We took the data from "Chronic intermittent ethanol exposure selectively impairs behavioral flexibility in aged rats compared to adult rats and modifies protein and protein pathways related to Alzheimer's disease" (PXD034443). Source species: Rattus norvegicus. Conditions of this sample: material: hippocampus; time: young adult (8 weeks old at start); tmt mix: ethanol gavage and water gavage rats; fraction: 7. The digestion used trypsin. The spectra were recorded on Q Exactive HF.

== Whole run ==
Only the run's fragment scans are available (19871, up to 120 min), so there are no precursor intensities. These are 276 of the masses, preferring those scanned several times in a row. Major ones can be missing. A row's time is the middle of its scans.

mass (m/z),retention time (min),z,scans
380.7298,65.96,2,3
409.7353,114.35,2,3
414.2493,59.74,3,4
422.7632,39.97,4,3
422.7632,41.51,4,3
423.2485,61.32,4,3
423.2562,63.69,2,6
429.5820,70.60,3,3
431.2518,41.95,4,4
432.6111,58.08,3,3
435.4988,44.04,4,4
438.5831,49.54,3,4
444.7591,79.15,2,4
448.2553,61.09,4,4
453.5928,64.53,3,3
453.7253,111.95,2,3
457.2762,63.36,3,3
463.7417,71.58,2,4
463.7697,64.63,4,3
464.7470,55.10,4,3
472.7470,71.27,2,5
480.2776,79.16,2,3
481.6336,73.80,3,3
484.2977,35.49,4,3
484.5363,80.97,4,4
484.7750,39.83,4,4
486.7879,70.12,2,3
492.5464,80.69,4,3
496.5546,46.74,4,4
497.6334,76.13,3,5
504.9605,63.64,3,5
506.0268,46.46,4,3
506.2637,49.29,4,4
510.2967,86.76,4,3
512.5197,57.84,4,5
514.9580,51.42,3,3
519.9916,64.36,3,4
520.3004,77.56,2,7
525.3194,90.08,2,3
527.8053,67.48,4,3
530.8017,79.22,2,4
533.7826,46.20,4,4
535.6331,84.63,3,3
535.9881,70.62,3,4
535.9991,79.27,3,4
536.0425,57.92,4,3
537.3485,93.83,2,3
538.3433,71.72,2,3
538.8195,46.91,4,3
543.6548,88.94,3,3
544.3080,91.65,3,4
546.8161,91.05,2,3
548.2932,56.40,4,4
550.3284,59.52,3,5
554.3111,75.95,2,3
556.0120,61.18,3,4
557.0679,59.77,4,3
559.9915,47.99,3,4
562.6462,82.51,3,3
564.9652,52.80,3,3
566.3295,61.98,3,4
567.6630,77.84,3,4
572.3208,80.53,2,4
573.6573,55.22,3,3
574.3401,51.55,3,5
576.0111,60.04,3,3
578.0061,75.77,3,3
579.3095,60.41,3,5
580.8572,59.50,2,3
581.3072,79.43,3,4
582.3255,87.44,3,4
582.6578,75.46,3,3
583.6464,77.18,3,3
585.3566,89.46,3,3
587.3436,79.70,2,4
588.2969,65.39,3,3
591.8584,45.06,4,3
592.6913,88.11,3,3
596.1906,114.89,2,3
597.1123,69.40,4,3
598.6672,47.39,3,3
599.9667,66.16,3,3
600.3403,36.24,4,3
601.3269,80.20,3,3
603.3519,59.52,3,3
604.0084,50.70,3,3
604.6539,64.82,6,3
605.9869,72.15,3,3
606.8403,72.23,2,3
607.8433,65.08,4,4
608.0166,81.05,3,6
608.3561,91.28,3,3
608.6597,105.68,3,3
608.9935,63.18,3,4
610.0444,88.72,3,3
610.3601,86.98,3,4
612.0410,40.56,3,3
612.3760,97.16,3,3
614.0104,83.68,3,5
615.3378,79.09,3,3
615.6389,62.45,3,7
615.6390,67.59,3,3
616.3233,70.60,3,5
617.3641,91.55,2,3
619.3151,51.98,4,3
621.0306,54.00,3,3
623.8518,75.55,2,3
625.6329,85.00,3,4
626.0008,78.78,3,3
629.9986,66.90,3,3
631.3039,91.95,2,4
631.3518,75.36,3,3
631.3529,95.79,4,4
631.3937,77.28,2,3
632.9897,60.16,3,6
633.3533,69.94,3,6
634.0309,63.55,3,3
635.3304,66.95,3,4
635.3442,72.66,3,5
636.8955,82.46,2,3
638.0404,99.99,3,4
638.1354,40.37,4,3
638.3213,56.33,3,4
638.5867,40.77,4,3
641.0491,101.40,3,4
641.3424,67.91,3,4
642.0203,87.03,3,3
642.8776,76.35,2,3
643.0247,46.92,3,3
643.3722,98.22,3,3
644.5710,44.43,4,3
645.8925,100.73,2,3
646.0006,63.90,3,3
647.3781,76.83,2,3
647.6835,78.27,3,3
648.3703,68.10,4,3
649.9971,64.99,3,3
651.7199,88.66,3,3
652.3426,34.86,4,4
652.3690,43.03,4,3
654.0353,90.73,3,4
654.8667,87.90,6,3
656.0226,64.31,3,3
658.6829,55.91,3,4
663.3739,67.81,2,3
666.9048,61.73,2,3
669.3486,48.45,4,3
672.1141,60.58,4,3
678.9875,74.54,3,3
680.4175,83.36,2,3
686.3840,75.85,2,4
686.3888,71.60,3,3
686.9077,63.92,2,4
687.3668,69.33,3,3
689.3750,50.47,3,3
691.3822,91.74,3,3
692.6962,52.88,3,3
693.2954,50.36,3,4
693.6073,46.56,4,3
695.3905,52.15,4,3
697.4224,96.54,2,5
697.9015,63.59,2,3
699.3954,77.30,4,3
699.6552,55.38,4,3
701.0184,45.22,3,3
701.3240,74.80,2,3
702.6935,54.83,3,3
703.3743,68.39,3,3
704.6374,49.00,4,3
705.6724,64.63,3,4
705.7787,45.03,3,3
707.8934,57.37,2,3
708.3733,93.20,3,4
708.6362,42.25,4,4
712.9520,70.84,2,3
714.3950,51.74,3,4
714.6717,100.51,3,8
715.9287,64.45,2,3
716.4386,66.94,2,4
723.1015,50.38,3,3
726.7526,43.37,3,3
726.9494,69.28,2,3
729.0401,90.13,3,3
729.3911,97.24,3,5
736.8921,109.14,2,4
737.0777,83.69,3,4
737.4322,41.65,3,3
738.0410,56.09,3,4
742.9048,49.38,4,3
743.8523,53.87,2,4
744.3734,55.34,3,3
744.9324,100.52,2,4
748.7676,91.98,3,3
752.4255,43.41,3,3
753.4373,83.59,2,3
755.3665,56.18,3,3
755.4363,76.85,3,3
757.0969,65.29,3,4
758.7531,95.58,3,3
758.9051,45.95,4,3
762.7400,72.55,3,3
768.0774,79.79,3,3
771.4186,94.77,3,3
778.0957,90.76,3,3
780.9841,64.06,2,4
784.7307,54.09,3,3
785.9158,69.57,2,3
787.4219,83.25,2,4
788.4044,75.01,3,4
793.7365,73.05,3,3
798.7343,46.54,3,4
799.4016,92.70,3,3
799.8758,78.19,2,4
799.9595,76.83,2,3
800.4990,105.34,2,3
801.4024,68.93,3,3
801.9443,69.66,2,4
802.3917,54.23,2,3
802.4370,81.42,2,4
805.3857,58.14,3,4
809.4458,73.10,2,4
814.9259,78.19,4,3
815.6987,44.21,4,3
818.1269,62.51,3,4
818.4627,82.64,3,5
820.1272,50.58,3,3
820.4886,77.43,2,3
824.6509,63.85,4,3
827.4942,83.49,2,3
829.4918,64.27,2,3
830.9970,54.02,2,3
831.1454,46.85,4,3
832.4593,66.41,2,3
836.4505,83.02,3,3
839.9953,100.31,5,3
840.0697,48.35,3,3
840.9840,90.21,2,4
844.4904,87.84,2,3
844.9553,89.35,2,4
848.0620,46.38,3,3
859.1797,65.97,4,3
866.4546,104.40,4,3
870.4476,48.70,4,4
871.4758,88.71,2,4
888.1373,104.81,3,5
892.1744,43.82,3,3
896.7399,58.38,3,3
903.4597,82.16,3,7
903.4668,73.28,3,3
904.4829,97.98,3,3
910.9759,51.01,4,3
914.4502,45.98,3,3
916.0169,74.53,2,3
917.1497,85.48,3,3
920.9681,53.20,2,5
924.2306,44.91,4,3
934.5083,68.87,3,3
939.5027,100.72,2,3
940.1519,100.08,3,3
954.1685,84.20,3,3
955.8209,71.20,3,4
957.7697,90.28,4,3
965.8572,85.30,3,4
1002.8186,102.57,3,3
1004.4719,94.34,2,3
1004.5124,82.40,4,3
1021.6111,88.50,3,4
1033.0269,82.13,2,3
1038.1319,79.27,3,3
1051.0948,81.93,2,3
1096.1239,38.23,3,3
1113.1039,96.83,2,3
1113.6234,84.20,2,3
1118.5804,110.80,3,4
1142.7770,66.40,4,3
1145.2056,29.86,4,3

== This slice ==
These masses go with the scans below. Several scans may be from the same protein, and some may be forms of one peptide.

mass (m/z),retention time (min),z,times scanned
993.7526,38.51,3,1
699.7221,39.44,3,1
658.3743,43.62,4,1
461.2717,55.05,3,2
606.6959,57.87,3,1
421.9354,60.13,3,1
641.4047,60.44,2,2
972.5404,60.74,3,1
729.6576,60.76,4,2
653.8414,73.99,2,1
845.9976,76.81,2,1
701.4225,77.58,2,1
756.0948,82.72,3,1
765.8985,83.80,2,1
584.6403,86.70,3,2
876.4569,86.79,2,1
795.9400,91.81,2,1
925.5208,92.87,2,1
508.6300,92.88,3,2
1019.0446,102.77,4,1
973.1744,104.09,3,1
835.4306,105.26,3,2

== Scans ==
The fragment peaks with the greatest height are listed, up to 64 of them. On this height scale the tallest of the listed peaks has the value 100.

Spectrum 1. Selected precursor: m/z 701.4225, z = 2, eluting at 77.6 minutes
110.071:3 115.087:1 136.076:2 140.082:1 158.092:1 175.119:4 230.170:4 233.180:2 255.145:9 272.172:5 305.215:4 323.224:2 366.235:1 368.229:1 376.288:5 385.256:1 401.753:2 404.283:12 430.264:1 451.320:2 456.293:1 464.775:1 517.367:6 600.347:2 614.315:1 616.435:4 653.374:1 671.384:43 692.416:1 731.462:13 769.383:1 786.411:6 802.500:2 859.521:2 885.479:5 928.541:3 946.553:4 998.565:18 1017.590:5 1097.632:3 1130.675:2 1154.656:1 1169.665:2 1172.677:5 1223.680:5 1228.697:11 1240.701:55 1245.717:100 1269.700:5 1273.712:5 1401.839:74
Fragment matches:
| m/z | ion |
|---|---|
| 175.12 | y1 +R |
| 272.17 | y2 +P |
| 385.26 | y3 +L |
| 456.29 | y4 +A |
| 600.35 | y6 +GS |
| 671.38 | y7 +A |
| 786.41 | y8 +D |
| 885.48 | y9 +V |
| 998.57 | y10 +L |
| 404.28 | b1 +(+304.21)-V |
| 517.37 | b2 +L |
| 616.44 | b3 +V |
| 731.46 | b4 +D |
| 802.50 | b5 +A |
| 859.52 | b6 +G |
| 946.55 | b7 +S |
| 1017.59 | b8 +A |
| 1130.68 | b9 +L |
| 158.09 | y1-17 |
| 255.15 | y2-17 |
| 368.23 | y3-17 |
| 653.37 | y7-18 |
| 769.38 | y8-17 |
| 928.54 | b7-18 |
| 376.29 | a1 |
| 692.42 | p-18^2 |
| 1401.84 | p |
| 305.22 | intact tag |
ID: (+304.21)-VLVDAGSALPR (confidence 99%)
Source protein: Family with sequence similarity 120 member C (Fam120c, A0A8I6A052)

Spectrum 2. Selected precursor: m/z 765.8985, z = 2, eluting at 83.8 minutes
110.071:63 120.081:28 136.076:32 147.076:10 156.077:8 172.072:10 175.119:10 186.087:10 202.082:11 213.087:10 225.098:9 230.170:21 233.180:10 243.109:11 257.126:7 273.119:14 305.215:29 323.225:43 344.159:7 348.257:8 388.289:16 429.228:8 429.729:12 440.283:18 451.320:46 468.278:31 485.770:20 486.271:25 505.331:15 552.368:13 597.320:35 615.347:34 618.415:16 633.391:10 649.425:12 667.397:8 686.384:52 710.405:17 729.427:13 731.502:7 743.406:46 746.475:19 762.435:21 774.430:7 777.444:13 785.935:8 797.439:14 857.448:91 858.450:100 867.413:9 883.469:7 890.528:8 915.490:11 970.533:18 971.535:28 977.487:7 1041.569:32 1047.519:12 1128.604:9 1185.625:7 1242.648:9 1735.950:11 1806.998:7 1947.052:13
Fragment matches:
| m/z | ion |
|---|---|
| 147.08 | y2 +GA |
| 468.28 | b1 +(+304.21)-Y |
| 615.35 | b2 +F |
| 686.38 | b3 +A |
| 743.41 | b4 +G |
| 857.45 | b5 +N |
| 970.53 | b6 +L |
| 1041.57 | b7 +A |
| 1128.60 | b8 +S |
| 1185.63 | b9 +G |
| 1242.65 | b10 +G |
| 440.28 | a1 |
| 186.09 | int(GGA) |
| 202.08 | int(SGG) |
| 243.11 | int(AGN) |
| 257.13 | int(GGAA) |
| 273.12 | int(ASGG) |
| 120.08 | immonium F |
| 136.08 | immonium Y |
| 305.22 | intact tag |
| 858.45 | b5 isotope |
ID: (+304.21)-YFAGNLASGGAAGA (confidence 99%)
Source protein: ADP/ATP translocase 1 (Slc25a4, Q05962) (or a close relative)

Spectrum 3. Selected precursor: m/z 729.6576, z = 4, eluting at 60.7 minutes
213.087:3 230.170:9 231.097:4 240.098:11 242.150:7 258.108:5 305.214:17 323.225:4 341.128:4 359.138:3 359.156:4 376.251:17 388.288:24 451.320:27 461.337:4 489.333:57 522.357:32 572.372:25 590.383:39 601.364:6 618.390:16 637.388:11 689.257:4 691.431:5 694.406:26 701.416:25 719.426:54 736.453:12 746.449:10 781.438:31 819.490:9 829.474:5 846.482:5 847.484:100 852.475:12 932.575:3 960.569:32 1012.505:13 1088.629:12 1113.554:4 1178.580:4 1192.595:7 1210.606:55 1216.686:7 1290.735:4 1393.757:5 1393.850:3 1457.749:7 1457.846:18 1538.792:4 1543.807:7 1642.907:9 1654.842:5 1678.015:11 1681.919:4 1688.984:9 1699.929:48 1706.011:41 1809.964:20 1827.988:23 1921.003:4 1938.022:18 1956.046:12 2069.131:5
Fragment matches:
| m/z | ion |
|---|---|
| 451.32 | y1 +K(+304.21) |
| 522.36 | y2 +A |
| 637.39 | y3 +D |
| 694.41 | y4 +G |
| 781.44 | y5 +S |
| 852.48 | y6 +A |
| 1012.51 | y7 +C(+57.02) |
| 1113.55 | y8 +T |
| 1210.61 | y9 +P |
| 1642.91 | y10 +K(+304.21) |
| 1699.93 | y11 +G |
| 1827.99 | y12 +Q |
| 1956.05 | y13 +Q |
| 2069.13 | y14 +L |
| 376.25 | b1 +(+304.21)-A |
| 489.33 | b2 +I |
| 590.38 | b3 +T |
| 719.43 | b4 +E |
| 847.48 | b5 +Q |
| 960.57 | b6 +L |
| 1088.63 | b7 +Q |
| 1216.69 | b8 +Q |
| 1706.01 | b10 +GK(+304.21) |
| 1192.60 | y9-18 |
| 1681.92 | y11-18 |
| 1809.96 | y12-18 |
| 1938.02 | y13-18 |
| 572.37 | b3-18 |
| 701.42 | b4-18 |
| 829.47 | b5-18 |
| 1688.98 | b10-17 |
| 461.34 | a2 |
| 691.43 | a4 |
| 819.49 | a5 |
| 932.58 | a6 |
| 1678.02 | a10 |
| 213.09 | int(TE-18) |
| 231.10 | int(TE) |
| 240.10 | int(EQ-18) |
| 242.15 | int(QL) |
| 258.11 | int(EQ) |
| 341.13 | int(PTC(+57.02)-18) |
| 359.14 | int(PTC(+57.02)) |
| 359.16 | int(TEQ) |
| 618.39 | int(QGK(+304.21)) |
| 746.45 | int(QQGK(+304.21)) |
| 305.21 | intact tag |
ID: (+304.21)-AITEQLQQGK(+304.21)PTC(+57.02)ASGDAK(+304.21) (confidence 99%)
Source protein: Nischarin (Nisch, Q4G017)

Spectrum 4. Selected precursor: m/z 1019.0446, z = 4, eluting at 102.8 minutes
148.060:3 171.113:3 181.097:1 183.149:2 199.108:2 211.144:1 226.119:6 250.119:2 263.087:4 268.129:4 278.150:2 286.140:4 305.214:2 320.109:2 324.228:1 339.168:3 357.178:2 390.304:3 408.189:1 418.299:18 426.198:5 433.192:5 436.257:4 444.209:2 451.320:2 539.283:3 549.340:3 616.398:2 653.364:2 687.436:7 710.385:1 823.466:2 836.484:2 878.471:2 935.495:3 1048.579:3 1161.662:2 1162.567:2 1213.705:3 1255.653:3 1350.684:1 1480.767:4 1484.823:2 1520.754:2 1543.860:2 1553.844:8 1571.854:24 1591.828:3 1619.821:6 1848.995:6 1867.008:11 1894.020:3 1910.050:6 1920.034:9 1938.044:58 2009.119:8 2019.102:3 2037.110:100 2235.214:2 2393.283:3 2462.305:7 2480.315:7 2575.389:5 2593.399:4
Fragment matches:
| m/z | ion |
|---|---|
| 148.06 | y1 +E |
| 263.09 | y2 +D |
| 320.11 | y3 +G |
| 433.19 | y4 +L |
| 1255.65 | y12 |
| 1480.77 | y14 +PQ |
| 418.30 | b1 +(+304.21)-L |
| 616.40 | b3 +PT |
| 687.44 | b4 +A |
| 1213.71 | b8 |
| 1484.82 | b11 +PSS |
| 1571.85 | b12 +S |
| 1867.01 | b15 +PPT |
| 1938.04 | b16 +A |
| 2037.11 | b17 +V |
| 2235.21 | b19 +PT |
| 2393.28 | b21 +SA |
| 2480.32 | b22 +S |
| 2593.40 | b23 +L |
| 1553.84 | b12-18 |
| 1849.00 | b15-18 |
| 1920.03 | b16-18 |
| 2019.10 | b17-18 |
| 2462.31 | b22-18 |
| 2575.39 | b23-18 |
| 390.30 | a1 |
| 1543.86 | a12 |
| 1910.05 | a16 |
| 2009.12 | a17 |
| 171.11 | int(AV) |
| 181.10 | int(PT-18) |
| 183.15 | int(LP-28) |
| 199.11 | int(PT) |
| 211.14 | int(LP) |
| 226.12 | int(PQ) |
| 268.13 | int(PTS-18) |
| 286.14 | int(PTS) |
| 324.23 | int(PIL) |
| 357.18 | int(PTSA) |
| 436.26 | int(LPQP) |
| 444.21 | int(PTSAS) |
| 549.34 | int(PQPIL) |
| 653.36 | int(PILSNQ) |
| 305.21 | intact tag |
ID: (+304.21)-LPTAPC(+57.02)IRPSSSPPTAVPTSASLPQPILSNQGILGDE (confidence 99%)
Source protein: a variant or close relative of Nischarin (Nisch, Q4G017)

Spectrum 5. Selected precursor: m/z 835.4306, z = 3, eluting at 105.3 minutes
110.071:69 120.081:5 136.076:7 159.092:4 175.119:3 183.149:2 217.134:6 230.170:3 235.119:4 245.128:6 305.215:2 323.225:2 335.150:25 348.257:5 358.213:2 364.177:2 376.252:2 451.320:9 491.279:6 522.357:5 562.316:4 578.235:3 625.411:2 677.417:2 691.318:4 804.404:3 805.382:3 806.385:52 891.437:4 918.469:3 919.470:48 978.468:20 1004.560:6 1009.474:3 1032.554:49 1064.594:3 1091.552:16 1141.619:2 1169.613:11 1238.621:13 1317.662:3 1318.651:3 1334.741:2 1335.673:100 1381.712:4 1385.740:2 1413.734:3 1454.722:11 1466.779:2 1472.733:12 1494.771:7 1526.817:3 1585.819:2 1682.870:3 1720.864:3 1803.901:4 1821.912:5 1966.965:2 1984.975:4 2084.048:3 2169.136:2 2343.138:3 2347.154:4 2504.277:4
Fragment matches:
| m/z | ion |
|---|---|
| 175.12 | y1 +R |
| 335.15 | y2 +C(+57.02) |
| 578.24 | y4 +QD |
| 691.32 | y5 +L |
| 804.40 | y6 +I |
| 891.44 | y7 +S |
| 978.47 | y8 +S |
| 1091.55 | y9 +L |
| 1238.62 | y10 +F |
| 1335.67 | y11 +P |
| 1472.73 | y12 +H |
| 1585.82 | y13 +L |
| 376.25 | b1 +(+304.21)-A |
| 491.28 | b2 +D |
| 562.32 | b3 +A |
| 806.39 | b5 +ED |
| 919.47 | b6 +L |
| 1032.55 | b7 +L |
| 1169.61 | b8 +H |
| 1413.73 | b10 +PF |
| 1526.82 | b11 +L |
| 1317.66 | y11-18 |
| 1318.65 | y11-17 |
| 1454.72 | y12-18 |
| 1682.87 | b13-18 |
| 348.26 | a1 |
| 1004.56 | a7 |
| 1141.62 | a8 |
| 1385.74 | a10 |
| 2504.28 | p |
| 217.13 | int(PF-28) |
| 235.12 | int(HP) |
| 245.13 | int(PF) |
| 358.21 | int(PFL) |
| 110.07 | immonium H |
| 120.08 | immonium F |
| 305.22 | intact tag |
ID: (+304.21)-ADAEDLLHPFLSSILQDC(+57.02)R (confidence 99%)
Source protein: MMS19 nucleotide excision repair protein (Mms19, M0R6T4)

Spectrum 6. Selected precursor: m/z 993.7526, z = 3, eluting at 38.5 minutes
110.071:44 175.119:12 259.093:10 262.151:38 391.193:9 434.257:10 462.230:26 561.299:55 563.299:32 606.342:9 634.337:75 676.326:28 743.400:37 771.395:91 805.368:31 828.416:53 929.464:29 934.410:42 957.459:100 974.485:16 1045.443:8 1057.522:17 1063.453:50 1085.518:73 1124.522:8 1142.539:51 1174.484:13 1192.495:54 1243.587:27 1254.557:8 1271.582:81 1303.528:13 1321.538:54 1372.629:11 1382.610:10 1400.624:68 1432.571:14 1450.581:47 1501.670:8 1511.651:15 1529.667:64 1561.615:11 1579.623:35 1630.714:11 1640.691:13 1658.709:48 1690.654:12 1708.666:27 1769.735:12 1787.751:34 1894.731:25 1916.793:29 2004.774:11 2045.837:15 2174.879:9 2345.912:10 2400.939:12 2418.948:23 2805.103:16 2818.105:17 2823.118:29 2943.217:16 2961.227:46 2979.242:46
Fragment matches:
| m/z | ion |
|---|---|
| 175.12 | y1 +R |
| 262.15 | y2 +S |
| 391.19 | y3 +E |
| 462.23 | y4 +A |
| 561.30 | y5 +V |
| 676.33 | y6 +D |
| 805.37 | y7 +E |
| 934.41 | y8 +E |
| 1063.45 | y9 +E |
| 1192.50 | y10 +E |
| 1321.54 | y11 +E |
| 1450.58 | y12 +E |
| 1579.62 | y13 +E |
| 1708.67 | y14 +E |
| 1894.73 | y16 +GE |
| 2345.91 | y20 |
| 434.26 | b1 +(+304.21)-E |
| 563.30 | b2 +E |
| 634.34 | b3 +A |
| 771.40 | b4 +H |
| 828.42 | b5 +G |
| 957.46 | b6 +E |
| 1085.52 | b7 +Q |
| 1142.54 | b8 +G |
| 1271.58 | b9 +E |
| 1400.62 | b10 +E |
| 1529.67 | b11 +E |
| 1658.71 | b12 +E |
| 1787.75 | b13 +E |
| 1916.79 | b14 +E |
| 2045.84 | b15 +E |
| 2174.88 | b16 +E |
| 2418.95 | b18 +ED |
| 1045.44 | y9-18 |
| 1174.48 | y10-18 |
| 1303.53 | y11-18 |
| 1432.57 | y12-18 |
| 1561.62 | y13-18 |
| 1690.65 | y14-18 |
| 2004.77 | y17-18 |
| 1124.52 | b8-18 |
| 1254.56 | b9-17 |
| 1382.61 | b10-18 |
| 1511.65 | b11-18 |
| 1640.69 | b12-18 |
| 1769.74 | b13-18 |
| 2400.94 | b18-18 |
| 606.34 | a3 |
| 743.40 | a4 |
| 929.46 | a6 |
| 1057.52 | a7 |
| 1243.59 | a9 |
| 1372.63 | a10 |
| 1501.67 | a11 |
| 1630.71 | a12 |
| 2979.24 | p |
| 259.09 | int(EE) |
| 110.07 | immonium H |
ID: (+304.21)-EEAHGEQGEEEEEEEEEDVAESR (confidence 99%)
Source protein: Nischarin (Nisch, Q4G017)

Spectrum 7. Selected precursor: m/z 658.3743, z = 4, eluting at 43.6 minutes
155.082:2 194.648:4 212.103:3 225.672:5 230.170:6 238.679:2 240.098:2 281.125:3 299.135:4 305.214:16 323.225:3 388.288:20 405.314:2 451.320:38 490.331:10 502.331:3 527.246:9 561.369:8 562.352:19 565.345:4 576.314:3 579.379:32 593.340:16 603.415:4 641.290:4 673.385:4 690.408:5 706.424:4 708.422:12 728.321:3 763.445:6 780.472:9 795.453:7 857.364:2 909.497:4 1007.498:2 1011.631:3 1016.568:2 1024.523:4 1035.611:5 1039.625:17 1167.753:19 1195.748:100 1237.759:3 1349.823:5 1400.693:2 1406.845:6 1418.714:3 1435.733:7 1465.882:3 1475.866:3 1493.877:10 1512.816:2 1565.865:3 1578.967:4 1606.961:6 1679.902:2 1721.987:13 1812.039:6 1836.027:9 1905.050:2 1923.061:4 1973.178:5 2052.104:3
Fragment matches:
| m/z | ion |
|---|---|
| 451.32 | y1 +K(+304.21) |
| 579.38 | y2 +Q |
| 708.42 | y3 +E |
| 795.45 | y4 +S |
| 909.50 | y5 +N |
| 1024.52 | y6 +D |
| 1435.73 | y11 |
| 593.34 | b2 +K(+304.21)C(+57.02) |
| 706.42 | b3 +I |
| 763.45 | b4 +G |
| 1195.75 | b5 +K(+304.21) |
| 1349.82 | b7 +PG |
| 1406.85 | b8 +G |
| 1493.88 | b9 +S |
| 1606.96 | b10 +L |
| 1721.99 | b11 +D |
| 1836.03 | b12 +N |
| 1923.06 | b13 +S |
| 2052.10 | b14 +E |
| 561.37 | y2-18 |
| 562.35 | y2-17 |
| 690.41 | y3-18 |
| 1007.50 | y6-17 |
| 1418.71 | y11-17 |
| 576.31 | b2-17 |
| 1475.87 | b9-18 |
| 1905.05 | b13-18 |
| 405.31 | a1 |
| 565.35 | a2 |
| 1167.75 | a5 |
| 1465.88 | a9 |
| 1578.97 | a10 |
| 155.08 | int(PG) |
| 212.10 | int(PGG) |
| 299.14 | int(PGGS) |
| 490.33 | int(GK(+304.21)) |
| 527.25 | int(PGGSLD) |
| 603.42 | int(IGK(+304.21)) |
| 305.21 | intact tag |
ID: K(+304.21)C(+57.02)IGK(+304.21)PGGSLDNSEQK(+304.21) (confidence 70%); else (+304.21)-KC(+57.02)IGK(+304.21)PGGSLDNSEQK(+304.21) (confidence 30%)
The fragments leave the site open.
Source protein: Mitochondrial import inner membrane translocase subunit Tim13 (Timm13, P62076)

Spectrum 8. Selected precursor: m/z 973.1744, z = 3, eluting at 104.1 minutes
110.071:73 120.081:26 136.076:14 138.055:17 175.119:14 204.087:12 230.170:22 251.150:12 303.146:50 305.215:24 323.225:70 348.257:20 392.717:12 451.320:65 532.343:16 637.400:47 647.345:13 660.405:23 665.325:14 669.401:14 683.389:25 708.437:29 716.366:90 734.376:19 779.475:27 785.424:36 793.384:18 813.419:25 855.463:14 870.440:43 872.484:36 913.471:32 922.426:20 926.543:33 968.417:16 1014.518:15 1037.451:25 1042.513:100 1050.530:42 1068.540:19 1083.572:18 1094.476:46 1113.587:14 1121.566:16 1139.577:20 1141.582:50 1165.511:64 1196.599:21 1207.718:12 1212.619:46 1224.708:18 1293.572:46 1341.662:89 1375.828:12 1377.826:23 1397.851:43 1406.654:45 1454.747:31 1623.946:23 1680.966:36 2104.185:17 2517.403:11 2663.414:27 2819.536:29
Fragment matches:
| m/z | ion |
|---|---|
| 451.32 | y1 +K(+304.21) |
| 637.40 | y2 +W |
| 708.44 | y3 +A |
| 779.48 | y4 +A |
| 926.54 | y5 +F |
| 1224.71 | y8 +GQL |
| 665.33 | b3 +(+304.21)-EAC(+57.02) |
| 793.38 | b4 +Q |
| 922.43 | b5 +E |
| 1037.45 | b6 +D |
| 1094.48 | b7 +G |
| 1165.51 | b8 +A |
| 1293.57 | b9 +Q |
| 1406.65 | b10 +I |
| 120.08 | immonium F |
| 305.22 | intact tag |
ID: (+304.21)-EAC(+57.02)QEDGAQISTVGQLFAAWK(+304.21) (confidence 99%)
Source protein: Hyaluronan and proteoglycan link protein 3 (Hapln3, A0ABK0LSK9)

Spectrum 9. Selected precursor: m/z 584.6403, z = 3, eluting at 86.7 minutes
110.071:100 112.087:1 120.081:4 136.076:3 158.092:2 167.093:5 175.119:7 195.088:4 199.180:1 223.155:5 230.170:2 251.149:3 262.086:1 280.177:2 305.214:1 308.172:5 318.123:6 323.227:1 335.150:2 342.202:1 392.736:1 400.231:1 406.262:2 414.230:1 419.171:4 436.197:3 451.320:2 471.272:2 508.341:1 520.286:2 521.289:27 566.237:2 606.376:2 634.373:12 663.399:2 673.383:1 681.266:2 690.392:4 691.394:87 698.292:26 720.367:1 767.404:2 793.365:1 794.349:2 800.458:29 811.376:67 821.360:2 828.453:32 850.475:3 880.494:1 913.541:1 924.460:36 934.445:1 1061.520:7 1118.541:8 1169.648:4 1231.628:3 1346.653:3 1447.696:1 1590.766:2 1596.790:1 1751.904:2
Fragment matches:
| m/z | ion |
|---|---|
| 175.12 | y1 +R |
| 335.15 | y2 +C(+57.02) |
| 436.20 | y3 +T |
| 698.29 | y5 +DF |
| 811.38 | y6 +L |
| 924.46 | y7 +I |
| 1061.52 | y8 +H |
| 1118.54 | y9 +G |
| 1231.63 | y10 +L |
| 1346.65 | y11 +D |
| 406.26 | b1 +(+304.21)-T |
| 521.29 | b2 +D |
| 634.37 | b3 +L |
| 691.39 | b4 +G |
| 828.45 | b5 +H |
| 471.27 | b6^2 +I |
| 1169.65 | b8 +LD |
| 158.09 | y1-17 |
| 318.12 | y2-17 |
| 419.17 | y3-17 |
| 566.24 | y4-17 |
| 681.27 | y5-17 |
| 793.37 | y6-18 |
| 794.35 | y6-17 |
| 673.38 | b4-18 |
| 606.38 | a3 |
| 663.40 | a4 |
| 800.46 | a5 |
| 1751.90 | p |
| 167.09 | int(GH-28) |
| 195.09 | int(GH) |
| 223.16 | int(HI-28) |
| 251.15 | int(HI) |
| 262.09 | int(TC(+57.02)) |
| 308.17 | int(LGH) |
| 342.20 | int(ILD) |
| 110.07 | immonium H |
| 112.09 | immonium R-17 |
| 120.08 | immonium F |
| 305.21 | intact tag |
ID: (+304.21)-TDLGHILDFTC(+57.02)R (confidence 99%)
Source protein: Nischarin (Nisch, Q4G017)

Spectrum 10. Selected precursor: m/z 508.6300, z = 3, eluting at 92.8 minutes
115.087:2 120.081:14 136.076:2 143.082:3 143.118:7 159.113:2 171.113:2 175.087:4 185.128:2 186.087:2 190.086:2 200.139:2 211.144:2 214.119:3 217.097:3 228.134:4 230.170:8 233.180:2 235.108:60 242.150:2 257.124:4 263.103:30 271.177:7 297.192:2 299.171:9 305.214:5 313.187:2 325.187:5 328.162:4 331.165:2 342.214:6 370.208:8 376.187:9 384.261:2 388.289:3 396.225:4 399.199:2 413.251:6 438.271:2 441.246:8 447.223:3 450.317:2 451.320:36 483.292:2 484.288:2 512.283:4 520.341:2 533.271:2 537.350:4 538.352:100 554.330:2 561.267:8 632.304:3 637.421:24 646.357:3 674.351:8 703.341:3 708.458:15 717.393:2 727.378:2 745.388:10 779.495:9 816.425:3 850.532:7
Fragment matches:
| m/z | ion |
|---|---|
| 451.32 | y1 +K(+304.21) |
| 538.35 | y2 +S |
| 637.42 | y3 +V |
| 708.46 | y4 +A |
| 779.50 | y5 +A |
| 850.53 | y6 +A |
| 263.10 | b2 +DF |
| 376.19 | b3 +L |
| 447.22 | b4 +A |
| 561.27 | b6 +GG |
| 674.35 | b7 +I |
| 745.39 | b8 +A |
| 816.43 | b9 +A |
| 520.34 | y2-18 |
| 727.38 | b8-18 |
| 235.11 | a2 |
| 533.27 | a6 |
| 646.36 | a7 |
| 717.39 | a8 |
| 115.09 | int(AA-28) |
| 143.08 | int(AA) |
| 143.12 | int(GI-28) |
| 171.11 | int(GI) |
| 185.13 | int(LA) |
| 186.09 | int(AGG) |
| 214.12 | int(AAA) |
| 228.13 | int(GGI) |
| 242.15 | int(LAG) |
| 299.17 | int(LAGG) |
| 313.19 | int(GIAA) |
| 120.08 | immonium F |
| 305.21 | intact tag |
ID: DFLAGGIAAAVSK(+304.21) (confidence 99%)
Source protein: ADP/ATP translocase 1 (Slc25a4, Q05962)

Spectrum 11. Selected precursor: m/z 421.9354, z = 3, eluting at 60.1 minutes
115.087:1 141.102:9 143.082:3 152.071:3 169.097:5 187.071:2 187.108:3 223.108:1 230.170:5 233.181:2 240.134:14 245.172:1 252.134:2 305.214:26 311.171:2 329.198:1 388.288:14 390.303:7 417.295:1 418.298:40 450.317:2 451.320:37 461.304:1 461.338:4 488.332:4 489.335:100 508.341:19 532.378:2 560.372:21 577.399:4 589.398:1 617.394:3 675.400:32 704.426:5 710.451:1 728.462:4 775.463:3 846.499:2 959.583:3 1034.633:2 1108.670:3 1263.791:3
Fragment matches: no ion series assigned
ID: no peptide assigned

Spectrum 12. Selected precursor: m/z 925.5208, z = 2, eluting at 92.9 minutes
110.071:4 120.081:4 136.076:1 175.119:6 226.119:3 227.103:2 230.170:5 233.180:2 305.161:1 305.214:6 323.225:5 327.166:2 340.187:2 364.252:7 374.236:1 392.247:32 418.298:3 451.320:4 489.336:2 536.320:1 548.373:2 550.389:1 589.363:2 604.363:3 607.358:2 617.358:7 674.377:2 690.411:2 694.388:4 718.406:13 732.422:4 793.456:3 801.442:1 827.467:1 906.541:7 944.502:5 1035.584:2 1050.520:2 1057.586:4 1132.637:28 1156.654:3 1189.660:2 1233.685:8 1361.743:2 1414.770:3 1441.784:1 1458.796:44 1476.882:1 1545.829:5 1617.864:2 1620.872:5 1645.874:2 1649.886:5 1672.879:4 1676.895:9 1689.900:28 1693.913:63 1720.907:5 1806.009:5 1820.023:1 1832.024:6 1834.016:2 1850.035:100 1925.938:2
Fragment matches:
| m/z | ion |
|---|---|
| 175.12 | y1 +R |
| 536.32 | y4 +LTF |
| 607.36 | y5 +A |
| 694.39 | y6 +S |
| 793.46 | y7 +V |
| 906.54 | y8 +L |
| 1035.58 | y9 +E |
| 1132.64 | y10 +P |
| 1233.69 | y11 +T |
| 1361.74 | y12 +Q |
| 1458.80 | y13 +P |
| 392.25 | b1 +(+304.21)-S |
| 617.36 | b3 +PQ |
| 718.41 | b4 +T |
| 944.50 | b6 +PE |
| 1057.59 | b7 +L |
| 1156.65 | b8 +V |
| 305.16 | y2-17 |
| 364.25 | a1 |
| 589.36 | a3 |
| 690.41 | a4 |
| 1850.04 | p |
| 327.17 | int(PQT) |
| 340.19 | int(PEL) |
| 120.08 | immonium F |
| 305.21 | intact tag |
ID: (+304.21)-SPQTPELVSALTFR (confidence 99%)
Source protein: Family with sequence similarity 120 member C (Fam120c, A0A8I6A052)

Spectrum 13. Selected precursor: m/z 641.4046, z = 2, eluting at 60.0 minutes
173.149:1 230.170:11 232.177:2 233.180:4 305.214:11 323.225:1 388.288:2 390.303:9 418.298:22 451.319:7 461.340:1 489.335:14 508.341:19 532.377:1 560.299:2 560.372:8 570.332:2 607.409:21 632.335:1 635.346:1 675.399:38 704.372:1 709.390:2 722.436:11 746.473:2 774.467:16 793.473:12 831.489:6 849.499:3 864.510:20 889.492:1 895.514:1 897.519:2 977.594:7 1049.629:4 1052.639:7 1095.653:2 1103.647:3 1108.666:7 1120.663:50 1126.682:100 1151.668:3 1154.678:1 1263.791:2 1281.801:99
Fragment matches:
| m/z | ion |
|---|---|
| 451.32 | y1 +K(+304.21) |
| 508.34 | y2 +G |
| 607.41 | y3 +V |
| 722.44 | y4 +D |
| 793.47 | y5 +A |
| 864.51 | y6 +A |
| 418.30 | b1 +(+304.21)-L |
| 489.34 | b2 +A |
| 560.37 | b3 +A |
| 675.40 | b4 +D |
| 774.47 | b5 +V |
| 831.49 | b6 +G |
| 390.30 | a1 |
| 461.34 | a2 |
| 532.38 | a3 |
| 746.47 | a5 |
| 1281.80 | p |
| 305.21 | intact tag |
ID: (+304.21)-LAADVGK(+304.21) (confidence 99%)
Source protein: ADP/ATP translocase 1 (Slc25a4, Q05962) (or a close relative)

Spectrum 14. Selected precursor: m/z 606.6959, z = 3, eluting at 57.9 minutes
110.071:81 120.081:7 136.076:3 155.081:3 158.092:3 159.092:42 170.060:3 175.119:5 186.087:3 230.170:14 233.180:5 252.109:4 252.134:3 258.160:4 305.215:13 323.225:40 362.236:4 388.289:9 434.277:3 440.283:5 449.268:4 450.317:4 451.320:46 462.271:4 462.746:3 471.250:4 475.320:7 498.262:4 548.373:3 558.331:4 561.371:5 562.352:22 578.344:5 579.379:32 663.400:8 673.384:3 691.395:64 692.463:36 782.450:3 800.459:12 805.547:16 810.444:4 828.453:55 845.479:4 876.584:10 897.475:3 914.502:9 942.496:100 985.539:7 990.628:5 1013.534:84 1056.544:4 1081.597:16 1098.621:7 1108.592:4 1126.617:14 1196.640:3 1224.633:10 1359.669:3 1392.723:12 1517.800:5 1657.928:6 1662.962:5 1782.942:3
Fragment matches:
| m/z | ion |
|---|---|
| 451.32 | y1 +K(+304.21) |
| 579.38 | y2 +Q |
| 692.46 | y3 +L |
| 805.55 | y4 +L |
| 876.58 | y5 +A |
| 990.63 | y6 +N |
| 362.24 | b1 +(+304.21)-G |
| 475.32 | b2 +L |
| 562.35 | b3 +S |
| 691.40 | b4 +E |
| 828.45 | b5 +H |
| 942.50 | b6 +N |
| 1013.53 | b7 +A |
| 1126.62 | b8 +L |
| 561.37 | y2-18 |
| 673.38 | b4-18 |
| 810.44 | b5-18 |
| 462.75 | b6-18^2 |
| 498.26 | b7-18^2 |
| 663.40 | a4 |
| 800.46 | a5 |
| 914.50 | a6 |
| 985.54 | a7 |
| 1098.62 | a8 |
| 158.09 | int(NA-28) |
| 186.09 | int(NA) |
| 252.11 | int(HN) |
| 110.07 | immonium H |
| 305.22 | intact tag |
ID: (+304.21)-GLSEHNALLQK(+304.21) (confidence 99%)
Source protein: Voltage-dependent N-type calcium channel subunit alpha-1B (Cacna1b, Q02294)

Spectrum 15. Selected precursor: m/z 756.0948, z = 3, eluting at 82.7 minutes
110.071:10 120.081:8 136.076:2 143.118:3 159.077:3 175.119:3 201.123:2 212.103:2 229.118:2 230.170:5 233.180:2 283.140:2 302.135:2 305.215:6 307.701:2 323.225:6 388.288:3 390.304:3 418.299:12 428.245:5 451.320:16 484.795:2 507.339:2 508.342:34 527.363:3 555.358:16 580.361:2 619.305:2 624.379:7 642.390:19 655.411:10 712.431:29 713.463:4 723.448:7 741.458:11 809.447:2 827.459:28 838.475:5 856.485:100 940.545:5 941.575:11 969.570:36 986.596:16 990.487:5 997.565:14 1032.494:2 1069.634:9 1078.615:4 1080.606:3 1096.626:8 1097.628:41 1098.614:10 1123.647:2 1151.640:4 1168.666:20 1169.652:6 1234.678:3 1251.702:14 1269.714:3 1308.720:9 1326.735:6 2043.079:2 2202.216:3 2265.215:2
Fragment matches:
| m/z | ion |
|---|---|
| 451.32 | y1 +K(+304.21) |
| 508.34 | y2 +G |
| 655.41 | y3 +F |
| 712.43 | y4 +G |
| 827.46 | y5 +D |
| 940.55 | y6 +L |
| 997.57 | y7 +G |
| 1098.61 | y8 +T |
| 1169.65 | y9 +A |
| 418.30 | b1 +(+304.21)-I |
| 555.36 | b2 +H |
| 642.39 | b3 +S |
| 741.46 | b4 +V |
| 856.49 | b5 +D |
| 969.57 | b6 +L |
| 1097.63 | b7 +Q |
| 1168.67 | b8 +A |
| 1269.71 | b9 +T |
| 1326.74 | b10 +G |
| 809.45 | y5-18 |
| 624.38 | b3-18 |
| 723.45 | b4-18 |
| 838.48 | b5-18 |
| 1080.61 | b7-17 |
| 1151.64 | b8-17 |
| 1251.70 | b9-18 |
| 1308.72 | b10-18 |
| 390.30 | a1 |
| 527.36 | a2 |
| 713.46 | a4 |
| 941.58 | a6 |
| 1069.63 | a7 |
| 159.08 | int(TG) |
| 201.12 | int(DL-28) |
| 229.12 | int(DL) |
| 302.14 | int(SVD) |
| 110.07 | immonium H |
| 120.08 | immonium F |
| 305.22 | intact tag |
ID: (+304.21)-IHSVDLQATGLDGFGK(+304.21) (confidence 99%)
Source protein: Acyl-CoA dehydrogenase family, member 10 (Acad10, A0ABZ3NNP8)

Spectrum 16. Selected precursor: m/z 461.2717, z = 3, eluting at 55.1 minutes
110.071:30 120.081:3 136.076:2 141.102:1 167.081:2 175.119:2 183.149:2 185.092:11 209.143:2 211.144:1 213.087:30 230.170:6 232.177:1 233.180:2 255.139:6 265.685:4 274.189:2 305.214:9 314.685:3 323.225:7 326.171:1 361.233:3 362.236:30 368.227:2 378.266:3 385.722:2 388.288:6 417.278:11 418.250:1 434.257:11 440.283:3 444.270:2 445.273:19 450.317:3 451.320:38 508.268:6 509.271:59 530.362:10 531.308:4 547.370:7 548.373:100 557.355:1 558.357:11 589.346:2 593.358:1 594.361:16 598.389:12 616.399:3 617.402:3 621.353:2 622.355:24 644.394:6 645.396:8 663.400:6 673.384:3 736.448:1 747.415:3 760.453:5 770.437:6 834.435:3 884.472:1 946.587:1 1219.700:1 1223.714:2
Fragment matches:
| m/z | ion |
|---|---|
| 451.32 | y1 +K(+304.21) |
| 548.37 | y2 +P |
| 663.40 | y3 +D |
| 760.45 | y4 +P |
| 362.24 | b1 +(+304.21)-G |
| 509.27 | b2 +M(+15.99) |
| 622.36 | b3 +L |
| 834.44 | b5 +PD |
| 530.36 | y2-18 |
| 445.27 | b2-64 |
| 558.36 | b3-64 |
| 770.44 | b5-64 |
| 594.36 | a3 |
| 183.15 | int(LP-28) |
| 185.09 | int(PD-28) |
| 211.14 | int(LP) |
| 213.09 | int(PD) |
| 326.17 | int(LPD) |
| 305.21 | intact tag |
ID: (+304.21)-GM(+15.99)LPDPK(+304.21) (confidence 99%)
Source protein: ADP/ATP translocase 1 (Slc25a4, Q05962) (or a close relative)

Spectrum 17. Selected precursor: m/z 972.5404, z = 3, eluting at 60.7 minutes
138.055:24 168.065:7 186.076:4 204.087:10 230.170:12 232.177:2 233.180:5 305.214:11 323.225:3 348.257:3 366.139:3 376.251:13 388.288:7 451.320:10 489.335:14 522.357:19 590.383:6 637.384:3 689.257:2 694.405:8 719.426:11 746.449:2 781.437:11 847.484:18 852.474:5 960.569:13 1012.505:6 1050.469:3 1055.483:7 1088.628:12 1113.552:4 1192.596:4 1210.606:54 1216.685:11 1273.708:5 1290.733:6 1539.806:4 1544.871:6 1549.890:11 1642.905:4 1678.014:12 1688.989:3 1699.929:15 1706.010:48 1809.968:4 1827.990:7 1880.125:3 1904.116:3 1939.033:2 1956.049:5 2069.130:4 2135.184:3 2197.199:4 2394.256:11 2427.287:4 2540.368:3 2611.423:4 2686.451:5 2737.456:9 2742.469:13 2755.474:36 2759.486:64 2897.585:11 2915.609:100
Same neutral mass as scan 3, in a different charge state and at about the same time. The peaks in common include that scan's y7, y8, y9, y10, y11, y12, y13 and y14.
Fragment matches:
| m/z | ion |
|---|---|
| 451.32 | y1 +K(+304.21) |
| 522.36 | y2 +A |
| 637.38 | y3 +D |
| 694.41 | y4 +G |
| 781.44 | y5 +S |
| 852.47 | y6 +A |
| 1012.51 | y7 +C(+57.02) |
| 1113.55 | y8 +T |
| 1210.61 | y9 +P |
| 1642.91 | y10 +K(+304.21) |
| 1699.93 | y11 +G |
| 1827.99 | y12 +Q |
| 1956.05 | y13 +Q |
| 2069.13 | y14 +L |
| 2197.20 | y15 +Q |
| 2427.29 | y17 +TE |
| 2540.37 | y18 +I |
| 376.25 | b1 +(+304.21)-A |
| 489.34 | b2 +I |
| 590.38 | b3 +T |
| 719.43 | b4 +E |
| 847.48 | b5 +Q |
| 960.57 | b6 +L |
| 1088.63 | b7 +Q |
| 1216.69 | b8 +Q |
| 1273.71 | b9 +G |
| 1706.01 | b10 +K(+304.21) |
| 1904.12 | b12 +PT |
| 2135.18 | b14 +C(+57.02)A |
| 2394.26 | b17 +SGD |
| 1192.60 | y9-18 |
| 1809.97 | y12-18 |
| 1939.03 | y13-17 |
| 1688.99 | b10-17 |
| 348.26 | a1 |
| 1678.01 | a10 |
| 2915.61 | p |
| 746.45 | int(QQGK(+304.21)) |
| 305.21 | intact tag |
ID: (+304.21)-AITEQLQQGK(+304.21)PTC(+57.02)ASGDAK(+304.21) (confidence 99%)
Source protein: Nischarin (Nisch, Q4G017)

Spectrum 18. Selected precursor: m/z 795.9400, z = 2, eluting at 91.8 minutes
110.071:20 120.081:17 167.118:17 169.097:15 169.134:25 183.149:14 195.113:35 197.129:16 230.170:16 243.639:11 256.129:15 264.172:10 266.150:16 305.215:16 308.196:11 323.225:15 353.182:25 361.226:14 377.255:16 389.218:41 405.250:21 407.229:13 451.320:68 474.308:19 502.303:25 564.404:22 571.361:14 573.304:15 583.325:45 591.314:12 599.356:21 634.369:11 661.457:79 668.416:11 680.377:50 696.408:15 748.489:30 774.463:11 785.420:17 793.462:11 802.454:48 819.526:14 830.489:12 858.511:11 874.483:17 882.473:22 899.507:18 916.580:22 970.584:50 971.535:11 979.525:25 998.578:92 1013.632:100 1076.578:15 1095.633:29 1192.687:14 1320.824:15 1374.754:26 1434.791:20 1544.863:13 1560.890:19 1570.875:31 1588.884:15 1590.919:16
Fragment matches: no ion series assigned
ID: unidentified

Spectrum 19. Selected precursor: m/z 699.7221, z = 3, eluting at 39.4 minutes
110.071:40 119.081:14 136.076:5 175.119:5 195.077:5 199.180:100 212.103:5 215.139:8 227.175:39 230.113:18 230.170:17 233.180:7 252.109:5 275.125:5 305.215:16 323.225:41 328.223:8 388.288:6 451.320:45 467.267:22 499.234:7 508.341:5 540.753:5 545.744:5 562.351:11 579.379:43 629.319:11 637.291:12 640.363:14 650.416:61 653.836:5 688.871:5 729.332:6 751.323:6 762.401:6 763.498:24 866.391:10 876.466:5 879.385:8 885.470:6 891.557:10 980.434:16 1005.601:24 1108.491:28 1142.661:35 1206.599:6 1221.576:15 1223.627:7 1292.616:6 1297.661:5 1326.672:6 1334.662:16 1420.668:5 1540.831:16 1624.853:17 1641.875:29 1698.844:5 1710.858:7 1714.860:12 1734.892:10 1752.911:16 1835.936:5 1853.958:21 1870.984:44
Fragment matches:
| m/z | ion |
|---|---|
| 451.32 | y1 +K(+304.21) |
| 579.38 | y2 +Q |
| 650.42 | y3 +A |
| 763.50 | y4 +L |
| 891.56 | y5 +Q |
| 1005.60 | y6 +N |
| 1142.66 | y7 +H |
| 640.36 | y8^2 +H |
| 1540.83 | y10 +FN |
| 1641.88 | y11 +T |
| 885.47 | y12^2 +Q |
| 1870.98 | y13 +T |
| 227.18 | b2 +LI |
| 328.22 | b3 +T |
| 1206.60 | b10 |
| 1334.66 | b11 +Q |
| 562.35 | y2-17 |
| 688.87 | y9-17^2 |
| 762.40 | y10-17^2 |
| 1624.85 | y11-17 |
| 1752.91 | y12-17 |
| 876.47 | y12-18^2 |
| 1853.96 | y13-17 |
| 199.18 | a2 |
| 212.10 | int(TQ-18) |
| 215.14 | int(IT) |
| 230.11 | int(TQ) |
| 252.11 | int(NH) |
| 275.13 | int(HH) |
| 110.07 | immonium H |
| 305.22 | intact tag |
ID: LITQTFNHHNQLAQK(+304.21) (confidence 99%)
Source protein: Nuclear migration protein nudC (Nudc, Q63525)

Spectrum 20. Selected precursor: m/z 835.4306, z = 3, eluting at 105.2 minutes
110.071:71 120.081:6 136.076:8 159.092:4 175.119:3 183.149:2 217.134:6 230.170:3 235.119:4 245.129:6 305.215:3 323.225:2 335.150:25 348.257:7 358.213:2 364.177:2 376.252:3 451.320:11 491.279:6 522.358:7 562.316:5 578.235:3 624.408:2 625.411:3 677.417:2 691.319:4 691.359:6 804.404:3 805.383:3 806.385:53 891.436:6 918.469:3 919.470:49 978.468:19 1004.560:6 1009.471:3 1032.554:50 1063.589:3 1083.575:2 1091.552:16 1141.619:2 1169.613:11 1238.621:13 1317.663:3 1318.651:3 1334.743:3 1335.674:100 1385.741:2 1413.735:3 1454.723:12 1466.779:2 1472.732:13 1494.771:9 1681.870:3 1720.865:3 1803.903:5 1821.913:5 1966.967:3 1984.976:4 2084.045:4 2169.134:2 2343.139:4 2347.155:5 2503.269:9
The same precursor as scan 5 and at about the same time. Recurring here: scan 5's y5, y6, y7, y8, y9, y10, y11 and y12.
Fragment matches:
| m/z | ion |
|---|---|
| 175.12 | y1 +R |
| 335.15 | y2 +C(+57.02) |
| 578.24 | y4 +QD |
| 691.32 | y5 +L |
| 804.40 | y6 +I |
| 891.44 | y7 +S |
| 978.47 | y8 +S |
| 1091.55 | y9 +L |
| 1238.62 | y10 +F |
| 1335.67 | y11 +P |
| 1472.73 | y12 +H |
| 376.25 | b1 +(+304.21)-A |
| 491.28 | b2 +D |
| 562.32 | b3 +A |
| 691.36 | b4 +E |
| 806.39 | b5 +D |
| 919.47 | b6 +L |
| 1032.55 | b7 +L |
| 1169.61 | b8 +H |
| 1413.74 | b10 +PF |
| 1317.66 | y11-18 |
| 1318.65 | y11-17 |
| 1454.72 | y12-18 |
| 1681.87 | y14-17 |
| 348.26 | a1 |
| 1004.56 | a7 |
| 1141.62 | a8 |
| 1385.74 | a10 |
| 217.13 | int(PF-28) |
| 235.12 | int(HP) |
| 245.13 | int(PF) |
| 358.21 | int(PFL) |
| 110.07 | immonium H |
| 120.08 | immonium F |
| 305.22 | intact tag |
ID: (+304.21)-ADAEDLLHPFLSSILQDC(+57.02)R (confidence 99%)
Source protein: MMS19 nucleotide excision repair protein (Mms19, M0R6T4)

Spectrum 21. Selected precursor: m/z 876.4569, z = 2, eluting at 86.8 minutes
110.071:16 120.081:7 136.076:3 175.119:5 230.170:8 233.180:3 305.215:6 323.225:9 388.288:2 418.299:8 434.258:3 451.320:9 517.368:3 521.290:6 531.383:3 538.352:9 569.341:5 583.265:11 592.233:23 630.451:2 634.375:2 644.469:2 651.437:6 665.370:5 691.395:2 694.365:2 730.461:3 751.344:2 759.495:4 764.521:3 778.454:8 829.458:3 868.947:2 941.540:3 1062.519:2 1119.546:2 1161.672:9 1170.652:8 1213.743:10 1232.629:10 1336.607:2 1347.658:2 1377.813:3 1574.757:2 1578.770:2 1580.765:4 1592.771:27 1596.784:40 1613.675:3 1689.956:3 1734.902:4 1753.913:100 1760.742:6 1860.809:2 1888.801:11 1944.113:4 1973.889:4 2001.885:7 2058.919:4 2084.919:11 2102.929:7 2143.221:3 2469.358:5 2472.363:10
Same neutral mass as scan 9, at another charge and at about the same time. Shared peaks include that scan's b2, b3, b4 and y1.
Fragment matches:
| m/z | ion |
|---|---|
| 175.12 | y1 +R |
| 583.27 | y4 +FTC(+57.02) |
| 521.29 | b2 +(+304.21)-TD |
| 634.38 | b3 +L |
| 691.40 | b4 +G |
| 941.54 | b6 +HI |
| 110.07 | immonium H |
| 120.08 | immonium F |
| 305.22 | intact tag |
ID: (+304.21)-TDLGHILDFTC(+57.02)R (confidence 90%)
Source protein: Nischarin (Nisch, Q4G017)

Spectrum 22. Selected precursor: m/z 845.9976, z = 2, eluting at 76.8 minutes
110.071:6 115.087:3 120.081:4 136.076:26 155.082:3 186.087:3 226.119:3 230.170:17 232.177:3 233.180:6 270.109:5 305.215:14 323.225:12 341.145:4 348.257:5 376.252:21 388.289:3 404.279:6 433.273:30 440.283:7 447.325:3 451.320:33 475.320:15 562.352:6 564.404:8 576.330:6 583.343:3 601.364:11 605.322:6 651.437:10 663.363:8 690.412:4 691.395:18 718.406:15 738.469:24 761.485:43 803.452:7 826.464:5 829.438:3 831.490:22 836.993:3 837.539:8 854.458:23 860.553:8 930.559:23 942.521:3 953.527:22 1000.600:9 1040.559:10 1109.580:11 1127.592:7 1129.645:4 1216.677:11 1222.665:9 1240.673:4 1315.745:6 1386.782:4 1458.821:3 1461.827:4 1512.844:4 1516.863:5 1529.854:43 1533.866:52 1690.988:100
Fragment matches:
| m/z | ion |
|---|---|
| 451.32 | y1 +K(+304.21) |
| 564.40 | y2 +I |
| 651.44 | y3 +S |
| 738.47 | y4 +S |
| 837.54 | y5 +V |
| 1000.60 | y6 +Y |
| 1129.65 | y7 +E |
| 1216.68 | y8 +S |
| 1315.75 | y9 +V |
| 376.25 | b1 +(+304.21)-A |
| 475.32 | b2 +V |
| 562.35 | b3 +S |
| 691.40 | b4 +E |
| 854.46 | b5 +Y |
| 953.53 | b6 +V |
| 1040.56 | b7 +S |
| 1127.59 | b8 +S |
| 1240.67 | b9 +I |
| 1109.58 | b8-18 |
| 1222.67 | b9-18 |
| 348.26 | a1 |
| 447.33 | a2 |
| 826.46 | a5 |
| 836.99 | p-18^2 |
| 1690.99 | p |
| 136.08 | immonium Y |
| 305.22 | intact tag |
ID: (+304.21)-AVSEYVSSIK(+304.21) (confidence 99%)
Source protein: Family with sequence similarity 120 member C (Fam120c, A0A8I6A052)

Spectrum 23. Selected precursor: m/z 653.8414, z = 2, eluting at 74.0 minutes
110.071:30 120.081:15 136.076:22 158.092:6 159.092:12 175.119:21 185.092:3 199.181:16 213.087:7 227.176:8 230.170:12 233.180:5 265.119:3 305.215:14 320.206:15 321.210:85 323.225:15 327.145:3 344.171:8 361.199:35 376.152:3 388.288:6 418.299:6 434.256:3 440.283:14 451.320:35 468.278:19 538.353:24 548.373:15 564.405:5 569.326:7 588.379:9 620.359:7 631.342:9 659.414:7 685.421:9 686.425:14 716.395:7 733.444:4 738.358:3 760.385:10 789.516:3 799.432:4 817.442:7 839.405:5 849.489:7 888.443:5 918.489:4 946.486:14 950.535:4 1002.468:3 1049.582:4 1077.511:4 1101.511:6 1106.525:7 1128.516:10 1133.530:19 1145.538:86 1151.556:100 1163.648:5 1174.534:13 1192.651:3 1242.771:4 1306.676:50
Fragment matches:
| m/z | ion |
|---|---|
| 175.12 | y1 +R |
| 361.20 | y2 +W |
| 738.36 | y5 +FTE |
| 839.41 | y6 +T |
| 468.28 | b1 +(+304.21)-Y |
| 569.33 | b2 +T |
| 716.40 | b3 +F |
| 817.44 | b4 +T |
| 946.49 | b5 +E |
| 158.09 | y1-17 |
| 344.17 | y2-17 |
| 799.43 | b4-18 |
| 440.28 | a1 |
| 918.49 | a5 |
| 1306.68 | p |
| 120.08 | immonium F |
| 136.08 | immonium Y |
| 159.09 | immonium W |
| 305.22 | intact tag |
ID: (+304.21)-YTFTEWR (confidence 99%)
Source protein: Protein phosphatase 1, regulatory subunit 3G (Ppp1r3g, A0ABK0LMU7)

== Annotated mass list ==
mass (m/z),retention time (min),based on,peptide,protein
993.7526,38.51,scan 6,(+304.21)-EEAHGEQGEEEEEEEEEDVAESR,Nisch
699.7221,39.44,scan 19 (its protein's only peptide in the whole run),LITQTFNHHNQLAQK(+304.21),Nudc (rests on one peptide)
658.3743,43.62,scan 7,K(+304.21)C(+57.02)IGK(+304.21)PGGSLDNSEQK(+304.21) (site uncertain),Timm13
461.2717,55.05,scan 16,(+304.21)-GM(+15.99)LPDPK(+304.21),Slc25a4 (or a close relative)
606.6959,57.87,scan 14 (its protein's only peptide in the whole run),(+304.21)-GLSEHNALLQK(+304.21),Cacna1b (rests on one peptide)
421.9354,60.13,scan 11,not assigned,-
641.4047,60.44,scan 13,(+304.21)-LAADVGK(+304.21),Slc25a4 (or a close relative)
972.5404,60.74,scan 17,(+304.21)-AITEQLQQGK(+304.21)PTC(+57.02)ASGDAK(+304.21),Nisch
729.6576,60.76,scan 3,(+304.21)-AITEQLQQGK(+304.21)PTC(+57.02)ASGDAK(+304.21),Nisch
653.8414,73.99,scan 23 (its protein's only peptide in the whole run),(+304.21)-YTFTEWR,Ppp1r3g (rests on one peptide)
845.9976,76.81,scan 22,(+304.21)-AVSEYVSSIK(+304.21),Fam120c
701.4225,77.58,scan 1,(+304.21)-VLVDAGSALPR,Fam120c
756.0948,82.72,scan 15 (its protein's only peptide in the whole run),(+304.21)-IHSVDLQATGLDGFGK(+304.21),Acad10 (rests on one peptide)
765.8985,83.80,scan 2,(+304.21)-YFAGNLASGGAAGA,Slc25a4 (or a close relative)
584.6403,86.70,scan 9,(+304.21)-TDLGHILDFTC(+57.02)R,Nisch
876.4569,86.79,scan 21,(+304.21)-TDLGHILDFTC(+57.02)R,Nisch
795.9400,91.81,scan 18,not assigned,-
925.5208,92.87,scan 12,(+304.21)-SPQTPELVSALTFR,Fam120c
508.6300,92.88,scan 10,DFLAGGIAAAVSK(+304.21),Slc25a4
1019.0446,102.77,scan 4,(+304.21)-LPTAPC(+57.02)IRPSSSPPTAVPTSASLPQPILSNQGILGDE,a variant or close relative of Nisch
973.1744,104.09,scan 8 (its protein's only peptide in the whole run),(+304.21)-EAC(+57.02)QEDGAQISTVGQLFAAWK(+304.21),Hapln3 (rests on one peptide)
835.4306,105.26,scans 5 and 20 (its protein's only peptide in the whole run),(+304.21)-ADAEDLLHPFLSSILQDC(+57.02)R,Mms19 (rests on one peptide)

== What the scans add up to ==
- Scans 1, 12 and 22: 3 peptides of Family with sequence similarity 120 member C (Fam120c, A0A8I6A052). These scans cover residues 252-262, 494-503 and 836-849 of its 1229 residues.
- Scans 2, 10, 13 and 16: 4 peptides of ADP/ATP translocase 1 (Slc25a4, Q05962). These scans cover residues 11-23, 112-125, 141-147 and 200-206 of its 298 residues. 3 of the peptides could also come from a close relative.
- Scans 3, 4, 6, 9, 17 and 21: 4 peptides of Nischarin (Nisch, Q4G017) or of its close relatives.